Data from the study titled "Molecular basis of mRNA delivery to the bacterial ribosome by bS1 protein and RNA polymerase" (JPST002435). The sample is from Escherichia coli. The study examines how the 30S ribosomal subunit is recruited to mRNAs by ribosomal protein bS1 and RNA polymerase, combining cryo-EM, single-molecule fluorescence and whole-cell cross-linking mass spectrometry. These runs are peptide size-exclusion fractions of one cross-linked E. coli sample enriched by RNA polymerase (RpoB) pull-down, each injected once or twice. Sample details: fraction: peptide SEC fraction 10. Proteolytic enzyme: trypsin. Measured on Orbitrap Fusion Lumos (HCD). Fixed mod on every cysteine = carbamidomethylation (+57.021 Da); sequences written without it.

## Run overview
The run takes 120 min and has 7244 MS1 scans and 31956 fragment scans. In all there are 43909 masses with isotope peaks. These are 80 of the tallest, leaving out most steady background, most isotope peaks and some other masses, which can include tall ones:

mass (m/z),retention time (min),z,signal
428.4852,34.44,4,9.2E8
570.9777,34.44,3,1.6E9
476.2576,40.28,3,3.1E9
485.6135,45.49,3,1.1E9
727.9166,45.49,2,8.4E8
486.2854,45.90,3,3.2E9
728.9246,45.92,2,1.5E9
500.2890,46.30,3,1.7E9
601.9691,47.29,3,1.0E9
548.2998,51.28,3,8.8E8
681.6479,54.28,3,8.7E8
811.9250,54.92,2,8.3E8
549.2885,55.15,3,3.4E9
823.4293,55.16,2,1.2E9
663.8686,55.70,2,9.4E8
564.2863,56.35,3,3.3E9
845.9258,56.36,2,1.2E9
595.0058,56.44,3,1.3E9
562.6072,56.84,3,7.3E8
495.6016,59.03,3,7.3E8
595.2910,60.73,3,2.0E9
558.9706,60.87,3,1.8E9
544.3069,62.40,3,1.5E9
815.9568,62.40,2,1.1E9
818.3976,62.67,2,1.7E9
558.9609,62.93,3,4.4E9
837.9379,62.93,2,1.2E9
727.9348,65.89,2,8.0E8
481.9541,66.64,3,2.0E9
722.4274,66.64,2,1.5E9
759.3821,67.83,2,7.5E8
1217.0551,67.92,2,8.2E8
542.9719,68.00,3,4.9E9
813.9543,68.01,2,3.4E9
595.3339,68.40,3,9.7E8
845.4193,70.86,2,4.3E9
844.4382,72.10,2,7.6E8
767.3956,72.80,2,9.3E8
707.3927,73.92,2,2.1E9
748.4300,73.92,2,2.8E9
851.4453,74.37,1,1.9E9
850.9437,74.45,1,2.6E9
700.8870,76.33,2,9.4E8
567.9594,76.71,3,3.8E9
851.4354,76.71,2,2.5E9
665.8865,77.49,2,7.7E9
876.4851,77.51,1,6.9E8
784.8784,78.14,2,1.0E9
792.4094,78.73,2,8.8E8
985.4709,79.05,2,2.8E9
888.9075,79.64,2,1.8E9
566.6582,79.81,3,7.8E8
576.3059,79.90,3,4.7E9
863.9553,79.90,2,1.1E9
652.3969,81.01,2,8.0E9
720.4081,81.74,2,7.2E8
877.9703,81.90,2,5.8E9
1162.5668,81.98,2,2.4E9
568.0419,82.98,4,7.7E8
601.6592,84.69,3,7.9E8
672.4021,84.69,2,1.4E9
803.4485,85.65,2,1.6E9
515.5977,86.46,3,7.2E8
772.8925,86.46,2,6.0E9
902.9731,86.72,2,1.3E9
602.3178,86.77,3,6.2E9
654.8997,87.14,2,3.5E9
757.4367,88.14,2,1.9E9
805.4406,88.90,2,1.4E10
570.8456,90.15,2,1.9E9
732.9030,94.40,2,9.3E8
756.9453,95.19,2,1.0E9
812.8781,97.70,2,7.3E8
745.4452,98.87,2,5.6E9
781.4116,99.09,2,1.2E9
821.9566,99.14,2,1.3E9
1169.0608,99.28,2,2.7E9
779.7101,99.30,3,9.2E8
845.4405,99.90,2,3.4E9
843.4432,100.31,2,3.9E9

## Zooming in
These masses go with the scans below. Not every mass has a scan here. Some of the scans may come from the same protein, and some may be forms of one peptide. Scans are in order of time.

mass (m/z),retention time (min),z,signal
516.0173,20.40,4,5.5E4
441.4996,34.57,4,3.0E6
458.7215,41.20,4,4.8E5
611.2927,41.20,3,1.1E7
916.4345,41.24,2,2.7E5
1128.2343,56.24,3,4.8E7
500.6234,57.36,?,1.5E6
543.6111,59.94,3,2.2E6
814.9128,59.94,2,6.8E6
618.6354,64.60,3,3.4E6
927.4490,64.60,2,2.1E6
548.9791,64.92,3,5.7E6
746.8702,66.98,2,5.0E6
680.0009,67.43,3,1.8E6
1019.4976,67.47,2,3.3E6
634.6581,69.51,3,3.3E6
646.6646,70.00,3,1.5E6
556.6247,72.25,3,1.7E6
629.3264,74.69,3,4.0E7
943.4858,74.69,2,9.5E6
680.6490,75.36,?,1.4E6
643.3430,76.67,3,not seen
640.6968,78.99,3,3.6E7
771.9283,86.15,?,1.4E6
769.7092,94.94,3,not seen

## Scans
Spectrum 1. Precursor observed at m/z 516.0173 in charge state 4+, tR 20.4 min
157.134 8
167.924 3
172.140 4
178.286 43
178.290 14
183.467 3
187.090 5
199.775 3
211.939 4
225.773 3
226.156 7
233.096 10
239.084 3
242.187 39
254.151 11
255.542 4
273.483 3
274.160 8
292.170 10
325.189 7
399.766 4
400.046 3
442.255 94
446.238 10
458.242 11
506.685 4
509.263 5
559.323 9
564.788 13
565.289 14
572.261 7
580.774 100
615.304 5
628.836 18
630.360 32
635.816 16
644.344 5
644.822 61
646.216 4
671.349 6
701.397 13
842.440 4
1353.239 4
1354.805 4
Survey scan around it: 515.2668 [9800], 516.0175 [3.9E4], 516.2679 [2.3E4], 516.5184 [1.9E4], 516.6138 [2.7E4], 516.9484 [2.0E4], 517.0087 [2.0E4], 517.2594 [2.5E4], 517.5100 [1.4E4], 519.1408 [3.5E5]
Assigned peaks: no assignments
Likeliest peptide: unknown

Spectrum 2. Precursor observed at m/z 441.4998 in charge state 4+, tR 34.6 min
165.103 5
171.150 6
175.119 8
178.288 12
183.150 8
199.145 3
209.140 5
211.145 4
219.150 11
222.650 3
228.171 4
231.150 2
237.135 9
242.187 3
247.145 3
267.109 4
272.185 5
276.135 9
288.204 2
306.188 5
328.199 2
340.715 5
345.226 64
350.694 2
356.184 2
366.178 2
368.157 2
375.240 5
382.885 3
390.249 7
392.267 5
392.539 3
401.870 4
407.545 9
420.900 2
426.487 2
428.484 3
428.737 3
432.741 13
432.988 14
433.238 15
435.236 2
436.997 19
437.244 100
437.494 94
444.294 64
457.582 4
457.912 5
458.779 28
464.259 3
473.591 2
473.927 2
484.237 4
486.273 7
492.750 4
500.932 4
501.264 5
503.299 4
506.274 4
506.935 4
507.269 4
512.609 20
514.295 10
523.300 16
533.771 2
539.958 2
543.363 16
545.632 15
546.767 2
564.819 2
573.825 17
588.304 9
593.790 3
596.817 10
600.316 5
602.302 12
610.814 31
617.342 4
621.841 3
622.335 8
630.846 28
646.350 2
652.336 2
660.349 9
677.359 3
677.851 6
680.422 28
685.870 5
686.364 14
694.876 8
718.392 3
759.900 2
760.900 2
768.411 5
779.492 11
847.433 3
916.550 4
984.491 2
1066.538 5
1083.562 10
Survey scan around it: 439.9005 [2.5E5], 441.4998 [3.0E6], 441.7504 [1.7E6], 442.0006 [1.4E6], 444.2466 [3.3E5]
Assigned peaks: 171.15 -> internal VV-CO; 175.12 -> y1+; 199.15 -> internal VV; 209.14 -> internal HV-CO; 211.15 -> b2-NH3+; 219.15 -> internal VF-CO; 222.65 -> y4++; 228.17 -> b2+; 237.14 -> internal HV; 247.15 -> internal VF; 267.11 -> internal EH; 272.19 -> y5++; 276.14 -> internal FQ; 288.20 -> y2+; 306.19 -> y8+++; 328.20 -> y3-NH3+; 340.72 -> y6++; 345.23 -> y3+; 350.69 -> b6-H2O++; 366.18 -> internal EHV; 368.16 -> internal TEH; 375.24 -> b3+; 382.89 -> y10+++; 390.25 -> y7++; 407.55 -> b10+++; 420.90 -> y11+++; 437.00 -> precursor-H2O++++; 437.24 -> precursor-NH3++++; 437.49 -> precursor-NH3++++ isotope; 444.29 -> y4+; 458.78 -> y8++; 473.59 -> b12+++; 473.93 -> b12+++ isotope; 484.24 -> b8-NH3++; 486.27 -> b4-NH3+; 492.75 -> b8++; 503.30 -> b4+; 512.61 -> y13+++; 514.30 -> y9-H2O++; 523.30 -> y9++; 533.77 -> b9-NH3++; 543.36 -> y5+; 545.63 -> y14+++; 564.82 -> y10-H2O++; 573.83 -> y10++; 600.32 -> b5-NH3+; 602.30 -> b10-NH3++; 610.81 -> b10++; 617.34 -> b5+; 621.84 -> y11-H2O++; 622.34 -> y11-NH3++; 630.85 -> y11++; 660.35 -> b11++; 680.42 -> y6+; 685.87 -> y12-H2O++; 686.36 -> y12-NH3++; 694.88 -> y12++; 718.39 -> b6+; 759.90 -> y13-NH3++; 768.41 -> y13++; 779.49 -> y7+; 847.43 -> b7+; 916.55 -> y8+; 984.49 -> b8+; 1066.54 -> b9-NH3+; 1083.56 -> b9+
Likeliest peptide: KVFQNTEHVHVVGLR, 99%

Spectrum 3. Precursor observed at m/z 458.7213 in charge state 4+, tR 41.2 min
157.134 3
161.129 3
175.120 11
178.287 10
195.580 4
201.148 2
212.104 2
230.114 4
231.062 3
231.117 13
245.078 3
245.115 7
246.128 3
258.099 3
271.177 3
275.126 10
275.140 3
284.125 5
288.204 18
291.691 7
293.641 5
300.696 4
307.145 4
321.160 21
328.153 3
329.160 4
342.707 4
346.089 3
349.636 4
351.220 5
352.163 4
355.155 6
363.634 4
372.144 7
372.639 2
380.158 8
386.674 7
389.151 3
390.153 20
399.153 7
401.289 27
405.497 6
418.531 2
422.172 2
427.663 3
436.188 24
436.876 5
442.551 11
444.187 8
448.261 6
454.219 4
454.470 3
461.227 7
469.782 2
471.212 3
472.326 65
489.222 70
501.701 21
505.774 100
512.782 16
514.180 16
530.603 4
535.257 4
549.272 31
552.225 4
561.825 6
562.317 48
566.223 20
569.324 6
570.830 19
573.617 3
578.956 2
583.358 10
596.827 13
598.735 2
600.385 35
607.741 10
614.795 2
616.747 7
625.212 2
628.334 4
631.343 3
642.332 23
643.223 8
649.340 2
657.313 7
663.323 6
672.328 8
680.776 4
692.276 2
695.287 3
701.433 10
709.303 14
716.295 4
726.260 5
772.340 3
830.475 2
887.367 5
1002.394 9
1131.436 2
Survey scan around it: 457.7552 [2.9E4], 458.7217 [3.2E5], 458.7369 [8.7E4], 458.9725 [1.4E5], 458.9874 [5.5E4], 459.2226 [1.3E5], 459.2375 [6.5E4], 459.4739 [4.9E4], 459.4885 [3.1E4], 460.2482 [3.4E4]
Assigned peaks: 175.12 -> y1+; 195.58 -> b3++; 201.15 -> y3++; 212.10 -> internal TQ-H2O; 230.11 -> internal TQ; 231.06 -> internal DD; 245.08 -> internal DE; 245.12 -> b4++; 271.18 -> y2-NH3+; 275.13 -> b2+; 284.13 -> internal PAD; 288.20 -> y2+; 293.64 -> b5++; 300.70 -> y5++; 329.16 -> b6++; 342.71 -> y6-NH3++; 346.09 -> internal DDD; 351.22 -> y6++; 352.16 -> internal HDV; 372.14 -> b3-H2O+; 386.67 -> b7++; 390.15 -> b3+; 399.15 -> internal PADD; 401.29 -> y3+; 444.19 -> b8++; 454.22 -> precursor-H2O++++; 454.47 -> precursor-H2O++++ isotope; 461.23 -> a4+; 471.21 -> b4-H2O+; 472.33 -> y4+; 489.22 -> b4+; 501.70 -> b9++; 514.18 -> internal PADDD; 566.22 -> b10++; 583.36 -> y5-NH3+; 600.39 -> y5+; 607.74 -> b11-H2O++; 614.80 -> y11-H2O++; 616.75 -> b11++; 643.22 -> internal PADDDE; 657.31 -> b6+; 663.32 -> y12-H2O++; 672.33 -> y12++; 680.78 -> b12++; 701.43 -> y6+; 716.30 -> b13++; 772.34 -> b7+; 830.48 -> y7+; 887.37 -> b8+; 1002.39 -> b9+; 1131.44 -> b10+
Likeliest peptide: HHDVPADDDETQALLR, 99%

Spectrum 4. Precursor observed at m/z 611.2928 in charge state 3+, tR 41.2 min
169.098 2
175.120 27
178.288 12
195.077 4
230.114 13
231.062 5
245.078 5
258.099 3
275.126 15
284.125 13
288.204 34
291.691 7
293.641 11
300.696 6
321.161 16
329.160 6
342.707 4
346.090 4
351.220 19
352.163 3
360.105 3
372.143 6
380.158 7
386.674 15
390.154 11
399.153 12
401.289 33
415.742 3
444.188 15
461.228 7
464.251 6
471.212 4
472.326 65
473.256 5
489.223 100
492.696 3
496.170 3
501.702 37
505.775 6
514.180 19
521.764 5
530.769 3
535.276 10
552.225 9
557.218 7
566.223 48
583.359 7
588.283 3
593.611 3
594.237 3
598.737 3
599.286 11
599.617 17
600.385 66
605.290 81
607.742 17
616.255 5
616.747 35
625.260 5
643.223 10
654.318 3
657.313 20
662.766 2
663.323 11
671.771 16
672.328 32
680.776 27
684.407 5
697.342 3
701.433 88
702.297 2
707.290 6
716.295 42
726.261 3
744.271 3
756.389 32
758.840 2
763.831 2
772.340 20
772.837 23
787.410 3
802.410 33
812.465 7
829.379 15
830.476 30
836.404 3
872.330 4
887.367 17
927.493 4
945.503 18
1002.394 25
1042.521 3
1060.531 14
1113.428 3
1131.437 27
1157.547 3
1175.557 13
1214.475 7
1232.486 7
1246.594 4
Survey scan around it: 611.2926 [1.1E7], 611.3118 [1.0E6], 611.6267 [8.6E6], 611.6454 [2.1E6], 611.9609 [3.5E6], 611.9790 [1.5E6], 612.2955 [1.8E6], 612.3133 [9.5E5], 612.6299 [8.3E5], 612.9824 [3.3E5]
Same neutral mass as scan 3, at another charge and at about the same time. Shared peaks include scan 3's y3+, y4+, y5+, y5++, y6+, y6++, y7+ and y12++.
Assigned peaks: 169.10 -> internal PA; 175.12 -> y1+; 230.11 -> internal TQ; 231.06 -> internal DD; 245.08 -> internal DE; 275.13 -> b2+; 284.13 -> internal PAD; 288.20 -> y2+; 293.64 -> b5++; 300.70 -> y5++; 329.16 -> b6++; 342.71 -> y6-NH3++; 346.09 -> internal DDD; 351.22 -> y6++; 352.16 -> internal HDV; 360.11 -> internal DDE; 372.14 -> b3-H2O+; 386.67 -> b7++; 390.15 -> b3+; 399.15 -> internal PADD; 401.29 -> y3+; 415.74 -> y7++; 444.19 -> b8++; 461.23 -> a4+; 464.25 -> y8-H2O++; 471.21 -> b4-H2O+; 472.33 -> y4+; 473.26 -> y8++; 489.22 -> b4+; 492.70 -> b9-H2O++; 501.70 -> b9++; 514.18 -> internal PADDD; 521.76 -> y9-H2O++; 530.77 -> y9++; 557.22 -> b10-H2O++; 566.22 -> b10++; 583.36 -> y5-NH3+; 588.28 -> y10++; 600.39 -> y5+; 605.29 -> precursor-H2O+++; 607.74 -> b11-H2O++; 616.75 -> b11++; 643.22 -> internal PADDDE; 657.31 -> b6+; 663.32 -> y12-H2O++; 671.77 -> b12-H2O++; 672.33 -> y12++; 680.78 -> b12++; 684.41 -> y6-NH3+; 701.43 -> y6+; 707.29 -> b13-H2O++; 716.30 -> b13++; 763.83 -> b14-H2O++; 772.34 -> b7+; 772.84 -> b14++; 812.47 -> y7-H2O+; 829.38 -> b15++; 830.48 -> y7+; 887.37 -> b8+; 927.49 -> y8-H2O+; 945.50 -> y8+; 1002.39 -> b9+; 1042.52 -> y9-H2O+; 1060.53 -> y9+; 1113.43 -> b10-H2O+; 1131.44 -> b10+; 1157.55 -> y10-H2O+; 1175.56 -> y10+; 1214.48 -> b11-H2O+; 1232.49 -> b11+; 1246.59 -> y11+
Likeliest peptide: HHDVPADDDETQALLR, 99%

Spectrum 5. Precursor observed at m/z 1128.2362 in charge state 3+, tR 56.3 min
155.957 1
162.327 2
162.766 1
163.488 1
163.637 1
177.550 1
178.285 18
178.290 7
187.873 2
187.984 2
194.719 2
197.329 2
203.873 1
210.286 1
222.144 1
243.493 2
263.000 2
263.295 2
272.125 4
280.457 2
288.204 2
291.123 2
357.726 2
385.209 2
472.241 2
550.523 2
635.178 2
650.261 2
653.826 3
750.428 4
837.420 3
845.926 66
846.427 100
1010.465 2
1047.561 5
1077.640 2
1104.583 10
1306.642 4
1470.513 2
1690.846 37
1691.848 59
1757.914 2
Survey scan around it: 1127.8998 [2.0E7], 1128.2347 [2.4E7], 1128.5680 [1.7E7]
Assigned peaks: 837.42 -> b14-H2O++; 846.43 -> b14++; 1691.85 -> b14+
Likeliest peptide: [+42.0106]-CEGYVEKPLYLLIAEWMMAENRWVIAR, 55%; else CEGYVEK[+42.0106]PLYLLIAEWMMAENRWVIAR, 5%; else anything else, 40%
Positional isomers that this scan does not fully resolve.

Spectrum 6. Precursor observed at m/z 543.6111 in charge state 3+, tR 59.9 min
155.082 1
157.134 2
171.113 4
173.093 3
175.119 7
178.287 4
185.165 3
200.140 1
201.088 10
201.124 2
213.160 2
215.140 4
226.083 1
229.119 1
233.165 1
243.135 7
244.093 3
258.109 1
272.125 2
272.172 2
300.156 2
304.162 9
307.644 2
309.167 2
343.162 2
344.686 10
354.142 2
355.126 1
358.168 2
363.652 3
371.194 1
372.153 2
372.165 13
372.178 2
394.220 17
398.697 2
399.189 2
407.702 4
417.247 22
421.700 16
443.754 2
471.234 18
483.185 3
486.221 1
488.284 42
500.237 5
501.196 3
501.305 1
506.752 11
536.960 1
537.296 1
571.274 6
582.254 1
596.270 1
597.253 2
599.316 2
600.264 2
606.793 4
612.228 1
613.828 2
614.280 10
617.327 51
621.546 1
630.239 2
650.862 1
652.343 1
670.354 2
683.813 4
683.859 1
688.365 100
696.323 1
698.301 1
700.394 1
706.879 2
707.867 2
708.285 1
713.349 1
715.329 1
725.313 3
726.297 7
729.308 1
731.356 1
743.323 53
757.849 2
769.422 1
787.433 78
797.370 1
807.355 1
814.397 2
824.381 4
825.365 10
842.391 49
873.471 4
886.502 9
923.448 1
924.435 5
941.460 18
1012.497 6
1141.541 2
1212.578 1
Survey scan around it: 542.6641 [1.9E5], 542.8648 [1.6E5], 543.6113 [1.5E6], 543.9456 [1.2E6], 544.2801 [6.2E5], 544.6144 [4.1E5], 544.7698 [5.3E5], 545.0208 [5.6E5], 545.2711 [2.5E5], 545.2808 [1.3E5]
Assigned peaks: 171.11 -> internal VA; 173.09 -> internal AE-CO; 175.12 -> y1+; 201.09 -> internal AE; 201.12 -> internal EV-CO; 215.14 -> a2+; 226.08 -> internal NE-H2O; 229.12 -> internal EV; 243.14 -> b2+; 244.09 -> internal NE; 258.11 -> internal EQ; 272.13 -> internal AEA; 300.16 -> internal VAE; 304.16 -> y2+; 309.17 -> y5++; 343.16 -> internal NEV; 344.69 -> y6++; 354.14 -> internal EQN-H2O; 371.19 -> internal VAEA; 372.15 -> internal EQN; 372.18 -> b3+; 394.22 -> y7++; 417.25 -> y3+; 443.75 -> y8++; 488.28 -> y4+; 500.24 -> b4+; 501.20 -> internal EEQN; 596.27 -> b5-H2O+; 597.25 -> b5-NH3+; 599.32 -> y5-H2O+; 614.28 -> b5+; 617.33 -> y5+; 670.35 -> y6-H2O+; 688.37 -> y6+; 715.33 -> a6+; 725.31 -> b6-H2O+; 726.30 -> b6-NH3+; 743.32 -> b6+; 769.42 -> y7-H2O+; 787.43 -> y7+; 814.40 -> a7+; 824.38 -> b7-H2O+; 825.37 -> b7-NH3+; 842.39 -> b7+; 886.50 -> y8+; 923.45 -> b8-H2O+; 924.44 -> b8-NH3+; 941.46 -> b8+; 1012.50 -> b9+; 1141.54 -> b10+; 1212.58 -> b11+
Likeliest peptide: LEEQNEVVAEAIER, 99%

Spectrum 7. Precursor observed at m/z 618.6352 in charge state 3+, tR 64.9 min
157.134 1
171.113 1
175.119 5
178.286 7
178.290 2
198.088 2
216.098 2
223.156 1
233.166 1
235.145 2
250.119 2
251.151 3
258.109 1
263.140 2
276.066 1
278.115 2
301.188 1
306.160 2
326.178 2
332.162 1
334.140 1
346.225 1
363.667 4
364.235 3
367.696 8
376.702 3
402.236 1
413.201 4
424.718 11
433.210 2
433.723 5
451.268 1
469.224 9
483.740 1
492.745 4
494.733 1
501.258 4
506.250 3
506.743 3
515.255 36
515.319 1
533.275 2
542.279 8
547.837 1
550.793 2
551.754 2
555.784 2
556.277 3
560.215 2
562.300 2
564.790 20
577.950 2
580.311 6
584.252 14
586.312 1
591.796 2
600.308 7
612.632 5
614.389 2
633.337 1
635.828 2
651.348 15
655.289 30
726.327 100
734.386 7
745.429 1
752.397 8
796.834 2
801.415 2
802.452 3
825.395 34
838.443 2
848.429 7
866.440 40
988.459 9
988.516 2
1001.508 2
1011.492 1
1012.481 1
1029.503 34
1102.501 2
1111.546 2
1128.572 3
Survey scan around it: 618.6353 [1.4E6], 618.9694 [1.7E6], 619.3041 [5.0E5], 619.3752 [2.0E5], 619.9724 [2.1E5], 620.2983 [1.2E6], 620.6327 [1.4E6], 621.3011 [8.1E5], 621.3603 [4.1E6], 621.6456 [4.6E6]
Assigned peaks: 171.11 -> internal VA; 175.12 -> y1+; 198.09 -> internal TN-H2O; 216.10 -> internal TN; 223.16 -> a2+; 235.15 -> internal YV-CO; 250.12 -> internal NY-CO; 251.15 -> b2+; 258.11 -> internal AAD; 263.14 -> internal YV; 278.12 -> internal NY; 306.16 -> y2+; 326.18 -> b6++; 346.23 -> b3-H2O+; 363.67 -> y6++; 364.24 -> b3+; 367.70 -> b7-H2O++; 376.70 -> b7++; 413.20 -> y7++; 424.72 -> b8-H2O++; 433.72 -> b8++; 451.27 -> b4+; 469.22 -> y3+; 494.73 -> y8++; 506.25 -> b9-H2O++; 506.74 -> b9-NH3++; 515.26 -> b9++; 551.75 -> y9++; 555.78 -> b10-H2O++; 556.28 -> b10-NH3++; 562.30 -> b5-H2O+; 564.79 -> b10++; 580.31 -> b5+; 584.25 -> y4+; 591.80 -> b11-NH3++; 600.31 -> b11++; 612.63 -> precursor-H2O+++; 633.34 -> b6-H2O+; 635.83 -> b12++; 651.35 -> b6+; 655.29 -> y5+; 726.33 -> y6+; 734.39 -> b7-H2O+; 752.40 -> b7+; 825.40 -> y7+; 838.44 -> a8+; 848.43 -> b8-H2O+; 866.44 -> b8+; 988.46 -> y8+; 1001.51 -> a9+; 1011.49 -> b9-H2O+; 1012.48 -> b9-NH3+; 1029.50 -> b9+; 1102.50 -> y9+; 1111.55 -> b10-NH3+; 1128.57 -> b10+
Likeliest peptide: HLISEATNYVAADYMR, 99%

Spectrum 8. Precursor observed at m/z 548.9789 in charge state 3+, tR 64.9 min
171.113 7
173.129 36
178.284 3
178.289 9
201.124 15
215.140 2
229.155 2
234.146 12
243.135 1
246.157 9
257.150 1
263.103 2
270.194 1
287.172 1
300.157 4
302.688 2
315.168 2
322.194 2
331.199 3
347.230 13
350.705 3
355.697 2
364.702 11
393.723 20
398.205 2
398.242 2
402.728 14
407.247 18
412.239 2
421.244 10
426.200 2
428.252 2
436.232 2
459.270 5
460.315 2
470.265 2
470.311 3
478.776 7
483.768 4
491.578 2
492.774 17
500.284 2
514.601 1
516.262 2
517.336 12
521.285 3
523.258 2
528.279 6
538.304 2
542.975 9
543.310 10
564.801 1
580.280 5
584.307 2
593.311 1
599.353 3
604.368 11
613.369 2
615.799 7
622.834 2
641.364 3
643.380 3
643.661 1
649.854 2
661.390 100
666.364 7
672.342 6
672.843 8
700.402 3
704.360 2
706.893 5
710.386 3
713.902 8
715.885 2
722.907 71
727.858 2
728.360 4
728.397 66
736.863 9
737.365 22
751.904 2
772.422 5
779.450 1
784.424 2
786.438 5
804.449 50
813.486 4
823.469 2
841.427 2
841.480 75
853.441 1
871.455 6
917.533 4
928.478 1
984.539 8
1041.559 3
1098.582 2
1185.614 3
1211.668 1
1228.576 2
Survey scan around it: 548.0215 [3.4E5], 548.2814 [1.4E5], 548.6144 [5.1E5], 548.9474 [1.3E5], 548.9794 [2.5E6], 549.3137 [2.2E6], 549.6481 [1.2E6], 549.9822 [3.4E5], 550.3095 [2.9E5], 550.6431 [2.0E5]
Assigned peaks: no assignments
Likeliest peptide: unassigned

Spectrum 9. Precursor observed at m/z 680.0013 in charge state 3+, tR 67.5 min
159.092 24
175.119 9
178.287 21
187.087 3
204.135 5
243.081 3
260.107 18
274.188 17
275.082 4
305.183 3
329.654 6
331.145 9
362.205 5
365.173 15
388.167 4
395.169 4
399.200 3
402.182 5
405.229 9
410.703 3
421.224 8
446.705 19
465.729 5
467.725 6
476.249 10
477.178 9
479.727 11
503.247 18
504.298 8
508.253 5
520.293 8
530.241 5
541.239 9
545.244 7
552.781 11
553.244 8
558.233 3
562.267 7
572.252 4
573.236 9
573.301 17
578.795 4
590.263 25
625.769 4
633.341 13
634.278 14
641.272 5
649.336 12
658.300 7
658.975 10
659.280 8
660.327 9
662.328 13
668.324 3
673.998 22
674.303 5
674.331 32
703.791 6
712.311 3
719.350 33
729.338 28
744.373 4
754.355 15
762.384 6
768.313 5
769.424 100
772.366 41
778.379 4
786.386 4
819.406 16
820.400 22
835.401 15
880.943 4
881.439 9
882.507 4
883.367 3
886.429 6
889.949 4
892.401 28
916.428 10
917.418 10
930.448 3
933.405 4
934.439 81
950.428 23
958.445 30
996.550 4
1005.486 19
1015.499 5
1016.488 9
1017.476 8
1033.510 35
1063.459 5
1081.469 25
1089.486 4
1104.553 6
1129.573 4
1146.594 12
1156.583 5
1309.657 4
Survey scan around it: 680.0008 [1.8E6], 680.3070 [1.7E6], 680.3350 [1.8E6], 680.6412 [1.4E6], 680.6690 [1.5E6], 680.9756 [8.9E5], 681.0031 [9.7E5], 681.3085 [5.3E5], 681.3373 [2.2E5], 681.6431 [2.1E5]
Assigned peaks: 159.09 -> immonium W; 204.14 -> y2+; 243.08 -> b2-NH3+; 260.11 -> b2+; 305.18 -> y3+; 331.15 -> b3+; 362.21 -> y4+; 402.18 -> b4+; 410.70 -> y8++; 467.73 -> y9++; 476.25 -> y5+; 508.25 -> y10-H2O++; 530.24 -> b6+; 641.27 -> b7-NH3+; 658.30 -> b7+; 662.33 -> y6+; 674.00 -> precursor-H2O+++; 674.33 -> precursor-NH3+++; 712.31 -> b8-NH3+; 719.35 -> y7+; 729.34 -> b8+; 820.40 -> y8+; 880.94 -> y18-H2O++; 881.44 -> y18-NH3++; 889.95 -> y18++; 892.40 -> b9+; 916.43 -> y9-H2O+; 917.42 -> y9-NH3+; 934.44 -> y9+; 1005.49 -> b10+; 1015.50 -> y10-H2O+; 1016.49 -> y10-NH3+; 1033.51 -> y10+; 1104.55 -> b11+; 1129.57 -> y11-NH3+; 1146.59 -> y11+; 1309.66 -> y12+
Likeliest peptide: MQAAGAQAYLVNTGWNGTGK, 99%
Probably co-isolated: AGHEYTLWMDGEEVM[+15.9949]VR (3+, m/z 680.31): 175.12 -> y1+; 274.19 -> y2+; 395.17 -> b4+; 421.22 -> y3+; 520.29 -> y4+; 558.23 -> b5+; 649.34 -> y5+; 659.28 -> b6+; 772.37 -> b7+; 778.38 -> y6+; 835.40 -> y7+; 950.43 -> y8+; 958.45 -> b8+; 1081.47 -> y9+; 1089.49 -> b9+

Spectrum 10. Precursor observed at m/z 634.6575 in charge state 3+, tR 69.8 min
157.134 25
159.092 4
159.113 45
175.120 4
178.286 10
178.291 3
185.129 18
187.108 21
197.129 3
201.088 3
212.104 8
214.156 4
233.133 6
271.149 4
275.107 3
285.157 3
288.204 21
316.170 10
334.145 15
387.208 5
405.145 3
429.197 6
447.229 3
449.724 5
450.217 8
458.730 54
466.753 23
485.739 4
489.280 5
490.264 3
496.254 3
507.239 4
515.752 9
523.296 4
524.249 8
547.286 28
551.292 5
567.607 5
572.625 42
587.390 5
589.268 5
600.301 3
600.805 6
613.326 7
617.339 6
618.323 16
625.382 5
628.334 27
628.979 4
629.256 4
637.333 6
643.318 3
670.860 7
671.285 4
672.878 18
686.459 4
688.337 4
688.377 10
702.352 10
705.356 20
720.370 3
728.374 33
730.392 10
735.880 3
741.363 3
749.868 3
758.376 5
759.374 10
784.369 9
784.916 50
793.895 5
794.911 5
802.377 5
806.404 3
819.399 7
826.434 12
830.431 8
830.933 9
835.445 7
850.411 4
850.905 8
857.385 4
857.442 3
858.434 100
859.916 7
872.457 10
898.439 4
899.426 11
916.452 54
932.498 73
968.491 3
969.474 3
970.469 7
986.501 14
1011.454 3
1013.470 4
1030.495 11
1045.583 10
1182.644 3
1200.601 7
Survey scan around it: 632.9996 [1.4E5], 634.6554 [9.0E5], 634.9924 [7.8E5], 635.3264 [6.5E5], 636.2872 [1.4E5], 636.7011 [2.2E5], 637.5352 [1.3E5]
Assigned peaks: no assignments
Likeliest peptide: no reliable match

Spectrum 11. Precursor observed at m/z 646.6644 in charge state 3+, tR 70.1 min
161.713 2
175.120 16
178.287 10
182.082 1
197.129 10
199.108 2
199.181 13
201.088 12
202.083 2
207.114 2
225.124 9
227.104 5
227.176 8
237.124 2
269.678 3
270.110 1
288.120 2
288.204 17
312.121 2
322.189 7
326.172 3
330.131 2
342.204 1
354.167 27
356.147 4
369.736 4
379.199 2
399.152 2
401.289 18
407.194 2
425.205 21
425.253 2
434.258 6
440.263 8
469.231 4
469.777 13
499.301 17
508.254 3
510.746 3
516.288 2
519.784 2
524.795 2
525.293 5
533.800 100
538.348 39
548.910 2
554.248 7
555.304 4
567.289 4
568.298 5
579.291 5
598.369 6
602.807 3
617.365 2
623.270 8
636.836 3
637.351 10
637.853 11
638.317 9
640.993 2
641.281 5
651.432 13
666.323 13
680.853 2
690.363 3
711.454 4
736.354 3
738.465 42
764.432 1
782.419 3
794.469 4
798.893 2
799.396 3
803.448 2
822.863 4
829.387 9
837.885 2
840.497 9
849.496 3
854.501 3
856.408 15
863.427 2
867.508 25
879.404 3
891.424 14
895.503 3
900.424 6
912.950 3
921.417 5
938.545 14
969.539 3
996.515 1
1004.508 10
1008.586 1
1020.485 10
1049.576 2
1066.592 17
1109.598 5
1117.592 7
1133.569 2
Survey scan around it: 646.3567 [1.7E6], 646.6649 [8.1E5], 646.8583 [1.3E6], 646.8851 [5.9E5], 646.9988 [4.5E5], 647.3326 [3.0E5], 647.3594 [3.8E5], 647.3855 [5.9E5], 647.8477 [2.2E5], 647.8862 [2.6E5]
Assigned peaks: 175.12 -> y1+; 199.18 -> a2+; 227.18 -> b2+; 322.19 -> y2+; 342.20 -> b3+; 508.25 -> y4+; 519.78 -> b9++; 555.30 -> b10++; 579.29 -> y5+; 636.84 -> b11++; 640.99 -> precursor-NH3+++; 666.32 -> y6+; 798.89 -> y14++; 799.40 -> y14++ isotope; 829.39 -> y7+; 856.41 -> y15++; 900.42 -> y8+; 912.95 -> y16++; 1109.60 -> b10+
Likeliest peptide: LLDIRDPSQAYSAADFR, 99%

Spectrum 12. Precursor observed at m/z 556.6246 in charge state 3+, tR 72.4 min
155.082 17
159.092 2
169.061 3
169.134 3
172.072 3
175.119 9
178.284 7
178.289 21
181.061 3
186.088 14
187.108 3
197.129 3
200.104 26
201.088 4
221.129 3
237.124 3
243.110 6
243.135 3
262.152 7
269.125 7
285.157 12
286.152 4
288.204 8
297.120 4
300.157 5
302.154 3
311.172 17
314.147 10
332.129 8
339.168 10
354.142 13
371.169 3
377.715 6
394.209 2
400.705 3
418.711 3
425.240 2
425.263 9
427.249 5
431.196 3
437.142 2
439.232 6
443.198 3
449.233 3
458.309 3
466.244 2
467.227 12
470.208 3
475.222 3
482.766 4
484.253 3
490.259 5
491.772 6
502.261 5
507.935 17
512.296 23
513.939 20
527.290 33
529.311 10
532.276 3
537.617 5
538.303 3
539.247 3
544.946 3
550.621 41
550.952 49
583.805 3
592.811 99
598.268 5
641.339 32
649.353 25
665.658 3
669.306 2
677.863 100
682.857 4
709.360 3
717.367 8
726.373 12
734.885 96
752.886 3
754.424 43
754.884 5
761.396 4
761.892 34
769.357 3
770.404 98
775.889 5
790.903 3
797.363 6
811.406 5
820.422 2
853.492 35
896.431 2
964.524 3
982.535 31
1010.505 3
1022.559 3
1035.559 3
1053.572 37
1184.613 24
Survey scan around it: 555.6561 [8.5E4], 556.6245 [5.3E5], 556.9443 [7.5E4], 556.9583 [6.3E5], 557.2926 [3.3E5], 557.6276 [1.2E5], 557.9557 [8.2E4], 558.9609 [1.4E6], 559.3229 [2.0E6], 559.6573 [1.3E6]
Assigned peaks: 172.07 -> internal NG; 175.12 -> y1+; 186.09 -> internal AN; 200.10 -> b3+; 201.09 -> internal AE; 243.11 -> internal ANG; 243.14 -> internal LE; 285.16 -> internal NGL; 286.15 -> a4+; 288.20 -> y2+; 297.12 -> b4-NH3+; 300.16 -> internal AEV; 302.15 -> internal GLM; 314.15 -> b4+; 332.13 -> internal MAE; 354.14 -> b5-NH3+; 371.17 -> b5+; 377.72 -> y6++; 425.26 -> y3+; 427.25 -> y7++; 431.20 -> internal MAEV; 466.24 -> b6-H2O+; 467.23 -> b6-NH3+; 482.77 -> y8-H2O++; 484.25 -> b6+; 490.26 -> y13+++; 491.77 -> y8++; 512.30 -> y4+; 513.94 -> y14+++; 527.29 -> y9++; 537.62 -> y15+++; 550.62 -> precursor-H2O+++; 550.95 -> precursor-NH3+++; 583.81 -> y10-H2O++; 592.81 -> y10++; 598.27 -> b7-NH3+; 641.34 -> y5+; 649.35 -> y11++; 669.31 -> b8-NH3+; 677.86 -> y12++; 726.37 -> y13-NH3++; 734.89 -> y13++; 754.42 -> y6+; 761.40 -> y14-H2O++; 761.89 -> y14-NH3++; 770.40 -> y14++; 797.36 -> b9-H2O+; 853.49 -> y7+; 896.43 -> b10-H2O+; 964.52 -> y8-H2O+; 982.54 -> y8+; 1010.51 -> b11-NH3+; 1035.56 -> y9-H2O+; 1053.57 -> y9+; 1184.61 -> y10+
Likeliest peptide: GAANGLMAEVLESHIR, 99%

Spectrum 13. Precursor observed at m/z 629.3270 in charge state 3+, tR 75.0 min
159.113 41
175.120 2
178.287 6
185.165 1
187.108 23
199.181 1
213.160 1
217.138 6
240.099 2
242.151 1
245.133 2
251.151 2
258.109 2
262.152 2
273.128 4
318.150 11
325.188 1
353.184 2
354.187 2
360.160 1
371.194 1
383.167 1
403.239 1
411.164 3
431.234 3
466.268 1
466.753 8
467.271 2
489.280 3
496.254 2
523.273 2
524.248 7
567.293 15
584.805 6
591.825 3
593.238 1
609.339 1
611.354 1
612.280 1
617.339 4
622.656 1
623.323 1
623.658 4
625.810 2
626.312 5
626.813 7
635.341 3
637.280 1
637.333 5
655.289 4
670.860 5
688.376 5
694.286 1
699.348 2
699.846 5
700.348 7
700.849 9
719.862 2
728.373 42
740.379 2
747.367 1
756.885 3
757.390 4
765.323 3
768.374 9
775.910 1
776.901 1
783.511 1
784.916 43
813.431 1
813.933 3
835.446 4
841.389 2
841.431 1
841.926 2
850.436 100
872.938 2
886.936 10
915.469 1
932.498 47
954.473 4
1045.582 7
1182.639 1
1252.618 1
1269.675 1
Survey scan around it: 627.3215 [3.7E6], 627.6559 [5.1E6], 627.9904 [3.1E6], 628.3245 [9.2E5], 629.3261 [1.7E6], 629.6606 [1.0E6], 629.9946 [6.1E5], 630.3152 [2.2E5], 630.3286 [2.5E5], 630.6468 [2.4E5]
Assigned peaks: 159.11 -> a2+; 175.12 -> y1+; 187.11 -> b2+; 217.14 -> internal MI-CO; 245.13 -> internal MI; 251.15 -> internal HL; 262.15 -> y2+; 318.15 -> b3+; 360.16 -> internal MID; 403.24 -> a4+; 411.16 -> internal DASH; 431.23 -> b4+; 466.75 -> y8++; 489.28 -> y4+; 567.29 -> y15+++; 591.83 -> y10++; 617.34 -> y5+; 623.32 -> precursor-H2O+++; 626.31 -> b12-H2O++; 626.81 -> b12-H2O++ isotope; 635.34 -> y11++; 670.86 -> y12++; 688.38 -> y6+; 699.35 -> b13++; 719.86 -> y13-NH3++; 728.37 -> y13++; 747.37 -> b14-H2O++; 775.91 -> y14-H2O++; 784.92 -> y14++; 835.45 -> y7+; 841.39 -> b8+; 841.43 -> y15-H2O++; 841.93 -> y15-NH3++; 850.44 -> y15++; 915.47 -> y8-NH3+; 932.50 -> y8+; 954.47 -> b9+; 1045.58 -> y9+; 1182.64 -> y10+; 1269.68 -> y11+
Likeliest peptide: SVMIDASHLPFAQNISR, 99%

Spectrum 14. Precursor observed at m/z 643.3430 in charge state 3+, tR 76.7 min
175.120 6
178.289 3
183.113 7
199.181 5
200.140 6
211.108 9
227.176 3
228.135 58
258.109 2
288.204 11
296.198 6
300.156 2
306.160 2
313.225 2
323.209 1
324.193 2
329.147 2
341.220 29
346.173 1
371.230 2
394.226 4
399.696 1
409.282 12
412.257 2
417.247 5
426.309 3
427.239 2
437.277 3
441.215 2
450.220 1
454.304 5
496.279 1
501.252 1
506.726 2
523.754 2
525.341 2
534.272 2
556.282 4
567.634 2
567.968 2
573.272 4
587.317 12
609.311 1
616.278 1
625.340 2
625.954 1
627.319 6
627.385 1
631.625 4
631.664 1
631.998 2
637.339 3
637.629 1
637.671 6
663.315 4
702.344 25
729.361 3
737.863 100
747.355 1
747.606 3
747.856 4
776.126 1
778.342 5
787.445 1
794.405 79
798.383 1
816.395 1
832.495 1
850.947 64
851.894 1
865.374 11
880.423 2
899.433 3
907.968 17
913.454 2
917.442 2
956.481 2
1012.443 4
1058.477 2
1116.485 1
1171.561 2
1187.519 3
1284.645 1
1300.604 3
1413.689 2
Assigned peaks: 175.12 -> y1+; 199.18 -> internal LL-CO; 200.14 -> a2+; 211.11 -> b2-NH3+; 227.18 -> internal LL; 228.14 -> b2+; 288.20 -> y2+; 300.16 -> internal LAD; 313.23 -> a3+; 323.21 -> b3-H2O+; 324.19 -> b3-NH3+; 341.22 -> b3+; 394.23 -> y6++; 412.26 -> internal NLLA; 417.25 -> y3+; 426.31 -> a4+; 437.28 -> b4-NH3+; 454.30 -> b4+; 525.34 -> b5+; 567.63 -> y15+++; 567.97 -> y15+++ isotope; 587.32 -> y10++; 637.34 -> precursor-H2O+++; 637.67 -> precursor-NH3+++; 702.34 -> y12++; 737.86 -> y13++; 787.45 -> y6+; 794.41 -> y14++; 850.95 -> y15++; 907.97 -> y16++; 956.48 -> y8-NH3+
Likeliest peptide: LNLLADDSLADRVDEIR, 99%

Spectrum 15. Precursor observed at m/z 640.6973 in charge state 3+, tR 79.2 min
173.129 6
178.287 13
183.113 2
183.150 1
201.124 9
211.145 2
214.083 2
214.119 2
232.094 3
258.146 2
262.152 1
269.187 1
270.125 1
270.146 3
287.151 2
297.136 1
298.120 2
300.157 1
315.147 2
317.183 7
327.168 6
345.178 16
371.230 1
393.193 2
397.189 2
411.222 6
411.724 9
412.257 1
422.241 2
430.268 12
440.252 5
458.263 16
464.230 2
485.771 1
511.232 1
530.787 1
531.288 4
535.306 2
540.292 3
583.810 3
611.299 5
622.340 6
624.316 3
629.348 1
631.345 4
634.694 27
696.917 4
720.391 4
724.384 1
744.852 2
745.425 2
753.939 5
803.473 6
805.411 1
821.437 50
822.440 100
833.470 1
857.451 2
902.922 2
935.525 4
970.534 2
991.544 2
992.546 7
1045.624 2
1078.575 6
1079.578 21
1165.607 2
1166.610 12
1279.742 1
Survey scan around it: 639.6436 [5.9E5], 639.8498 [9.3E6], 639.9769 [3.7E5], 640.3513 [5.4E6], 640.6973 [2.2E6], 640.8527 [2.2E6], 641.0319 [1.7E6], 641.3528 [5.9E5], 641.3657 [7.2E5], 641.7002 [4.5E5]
Assigned peaks: 258.15 -> internal SGL; 287.15 -> a2+; 297.14 -> b2-H2O+; 298.12 -> b2-NH3+; 315.15 -> b2+; 317.18 -> y3-H2O+; 345.18 -> internal SGLS; 397.19 -> b3-NH3+; 430.27 -> y4-H2O+; 485.77 -> y10++; 511.23 -> b4-NH3+; 535.31 -> y11++; 624.32 -> b5-NH3+; 634.69 -> precursor-H2O+++; 696.92 -> y14++; 720.39 -> y8+; 745.43 -> y15-NH3++; 753.94 -> y15++; 803.47 -> y16++; 833.47 -> b7-H2O+; 857.45 -> y9+; 970.53 -> y10+; 1045.62 -> b9-H2O+; 1279.74 -> y13+
Likeliest peptide: QWVNLPLVLHGASGLSTK, 99%

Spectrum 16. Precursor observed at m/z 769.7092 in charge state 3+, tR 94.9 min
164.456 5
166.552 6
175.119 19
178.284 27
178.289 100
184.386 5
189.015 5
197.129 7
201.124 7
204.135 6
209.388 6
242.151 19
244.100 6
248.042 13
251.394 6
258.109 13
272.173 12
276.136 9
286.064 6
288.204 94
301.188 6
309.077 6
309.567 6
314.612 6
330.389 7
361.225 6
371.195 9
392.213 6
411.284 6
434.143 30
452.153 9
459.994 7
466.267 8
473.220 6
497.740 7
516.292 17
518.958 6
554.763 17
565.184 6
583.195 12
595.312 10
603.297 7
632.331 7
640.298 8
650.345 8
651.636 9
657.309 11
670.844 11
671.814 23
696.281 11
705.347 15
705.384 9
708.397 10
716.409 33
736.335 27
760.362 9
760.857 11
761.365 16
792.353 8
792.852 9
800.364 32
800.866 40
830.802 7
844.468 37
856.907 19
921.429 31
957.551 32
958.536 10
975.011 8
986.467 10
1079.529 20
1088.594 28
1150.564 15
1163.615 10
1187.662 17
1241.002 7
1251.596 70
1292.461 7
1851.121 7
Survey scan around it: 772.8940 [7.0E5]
Assigned peaks: 175.12 -> y1+; 197.13 -> a2+; 272.17 -> y2+; 466.27 -> b4+; 497.74 -> y9++; 554.76 -> y11++; 595.31 -> b5+; 657.31 -> y18+++; 671.81 -> y13++; 708.40 -> b6+; 736.34 -> y14++; 800.36 -> y15++; 800.87 -> y15++ isotope; 856.91 -> y16++; 921.43 -> y17++
Likeliest peptide: [-17.0265]-QLLQELQESFGGPTGEHNSPR, 90%

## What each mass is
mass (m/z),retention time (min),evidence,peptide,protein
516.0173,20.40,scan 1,not assigned,-
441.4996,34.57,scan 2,KVFQNTEHVHVVGLR,mukB
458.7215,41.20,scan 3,HHDVPADDDETQALLR,yegD
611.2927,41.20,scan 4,HHDVPADDDETQALLR,yegD
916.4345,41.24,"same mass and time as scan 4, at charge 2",HHDVPADDDETQALLR,yegD
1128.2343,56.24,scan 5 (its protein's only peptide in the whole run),[+42.0106]-CEGYVEKPLYLLIAEWMMAENRWVIAR (uncertain),"caiF, if the peptide is right (rests on one peptide)"
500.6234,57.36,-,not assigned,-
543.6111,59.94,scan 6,LEEQNEVVAEAIER,mukB
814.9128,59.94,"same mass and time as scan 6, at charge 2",LEEQNEVVAEAIER,mukB
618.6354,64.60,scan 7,HLISEATNYVAADYMR,mukB
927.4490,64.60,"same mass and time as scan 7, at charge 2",HLISEATNYVAADYMR,mukB
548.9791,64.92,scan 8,not assigned,-
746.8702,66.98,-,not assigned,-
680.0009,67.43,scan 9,MQAAGAQAYLVNTGWNGTGK,pckA
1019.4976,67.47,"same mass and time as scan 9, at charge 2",MQAAGAQAYLVNTGWNGTGK,pckA
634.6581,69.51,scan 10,not assigned,-
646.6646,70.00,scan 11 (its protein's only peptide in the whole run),LLDIRDPSQAYSAADFR,miaA (rests on one peptide)
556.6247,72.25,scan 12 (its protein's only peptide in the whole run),GAANGLMAEVLESHIR,frmR (rests on one peptide)
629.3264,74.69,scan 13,SVMIDASHLPFAQNISR,gatY
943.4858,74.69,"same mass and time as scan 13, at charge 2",SVMIDASHLPFAQNISR,gatY
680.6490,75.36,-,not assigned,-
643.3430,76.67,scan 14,LNLLADDSLADRVDEIR,mukB
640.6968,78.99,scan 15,QWVNLPLVLHGASGLSTK,gatY
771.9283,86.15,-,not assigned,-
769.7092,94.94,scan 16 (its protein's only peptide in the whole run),[-17.0265]-QLLQELQESFGGPTGEHNSPR,dnaJ (rests on one peptide)

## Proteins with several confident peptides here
- Scans 2, 6, 7 and 14: 4 peptides of Chromosome partition protein MukB (mukB, Q8XDG0). These scans cover residues 261-276, 364-377, 883-899 and 1451-1465 of its 1486 residues.
- Scans 13 and 15: 2 peptides of D-tagatose-1,6-bisphosphate aldolase subunit GatY (gatY, P0C8J6). These scans cover residues 100-116 and 199-216 of its 284 residues.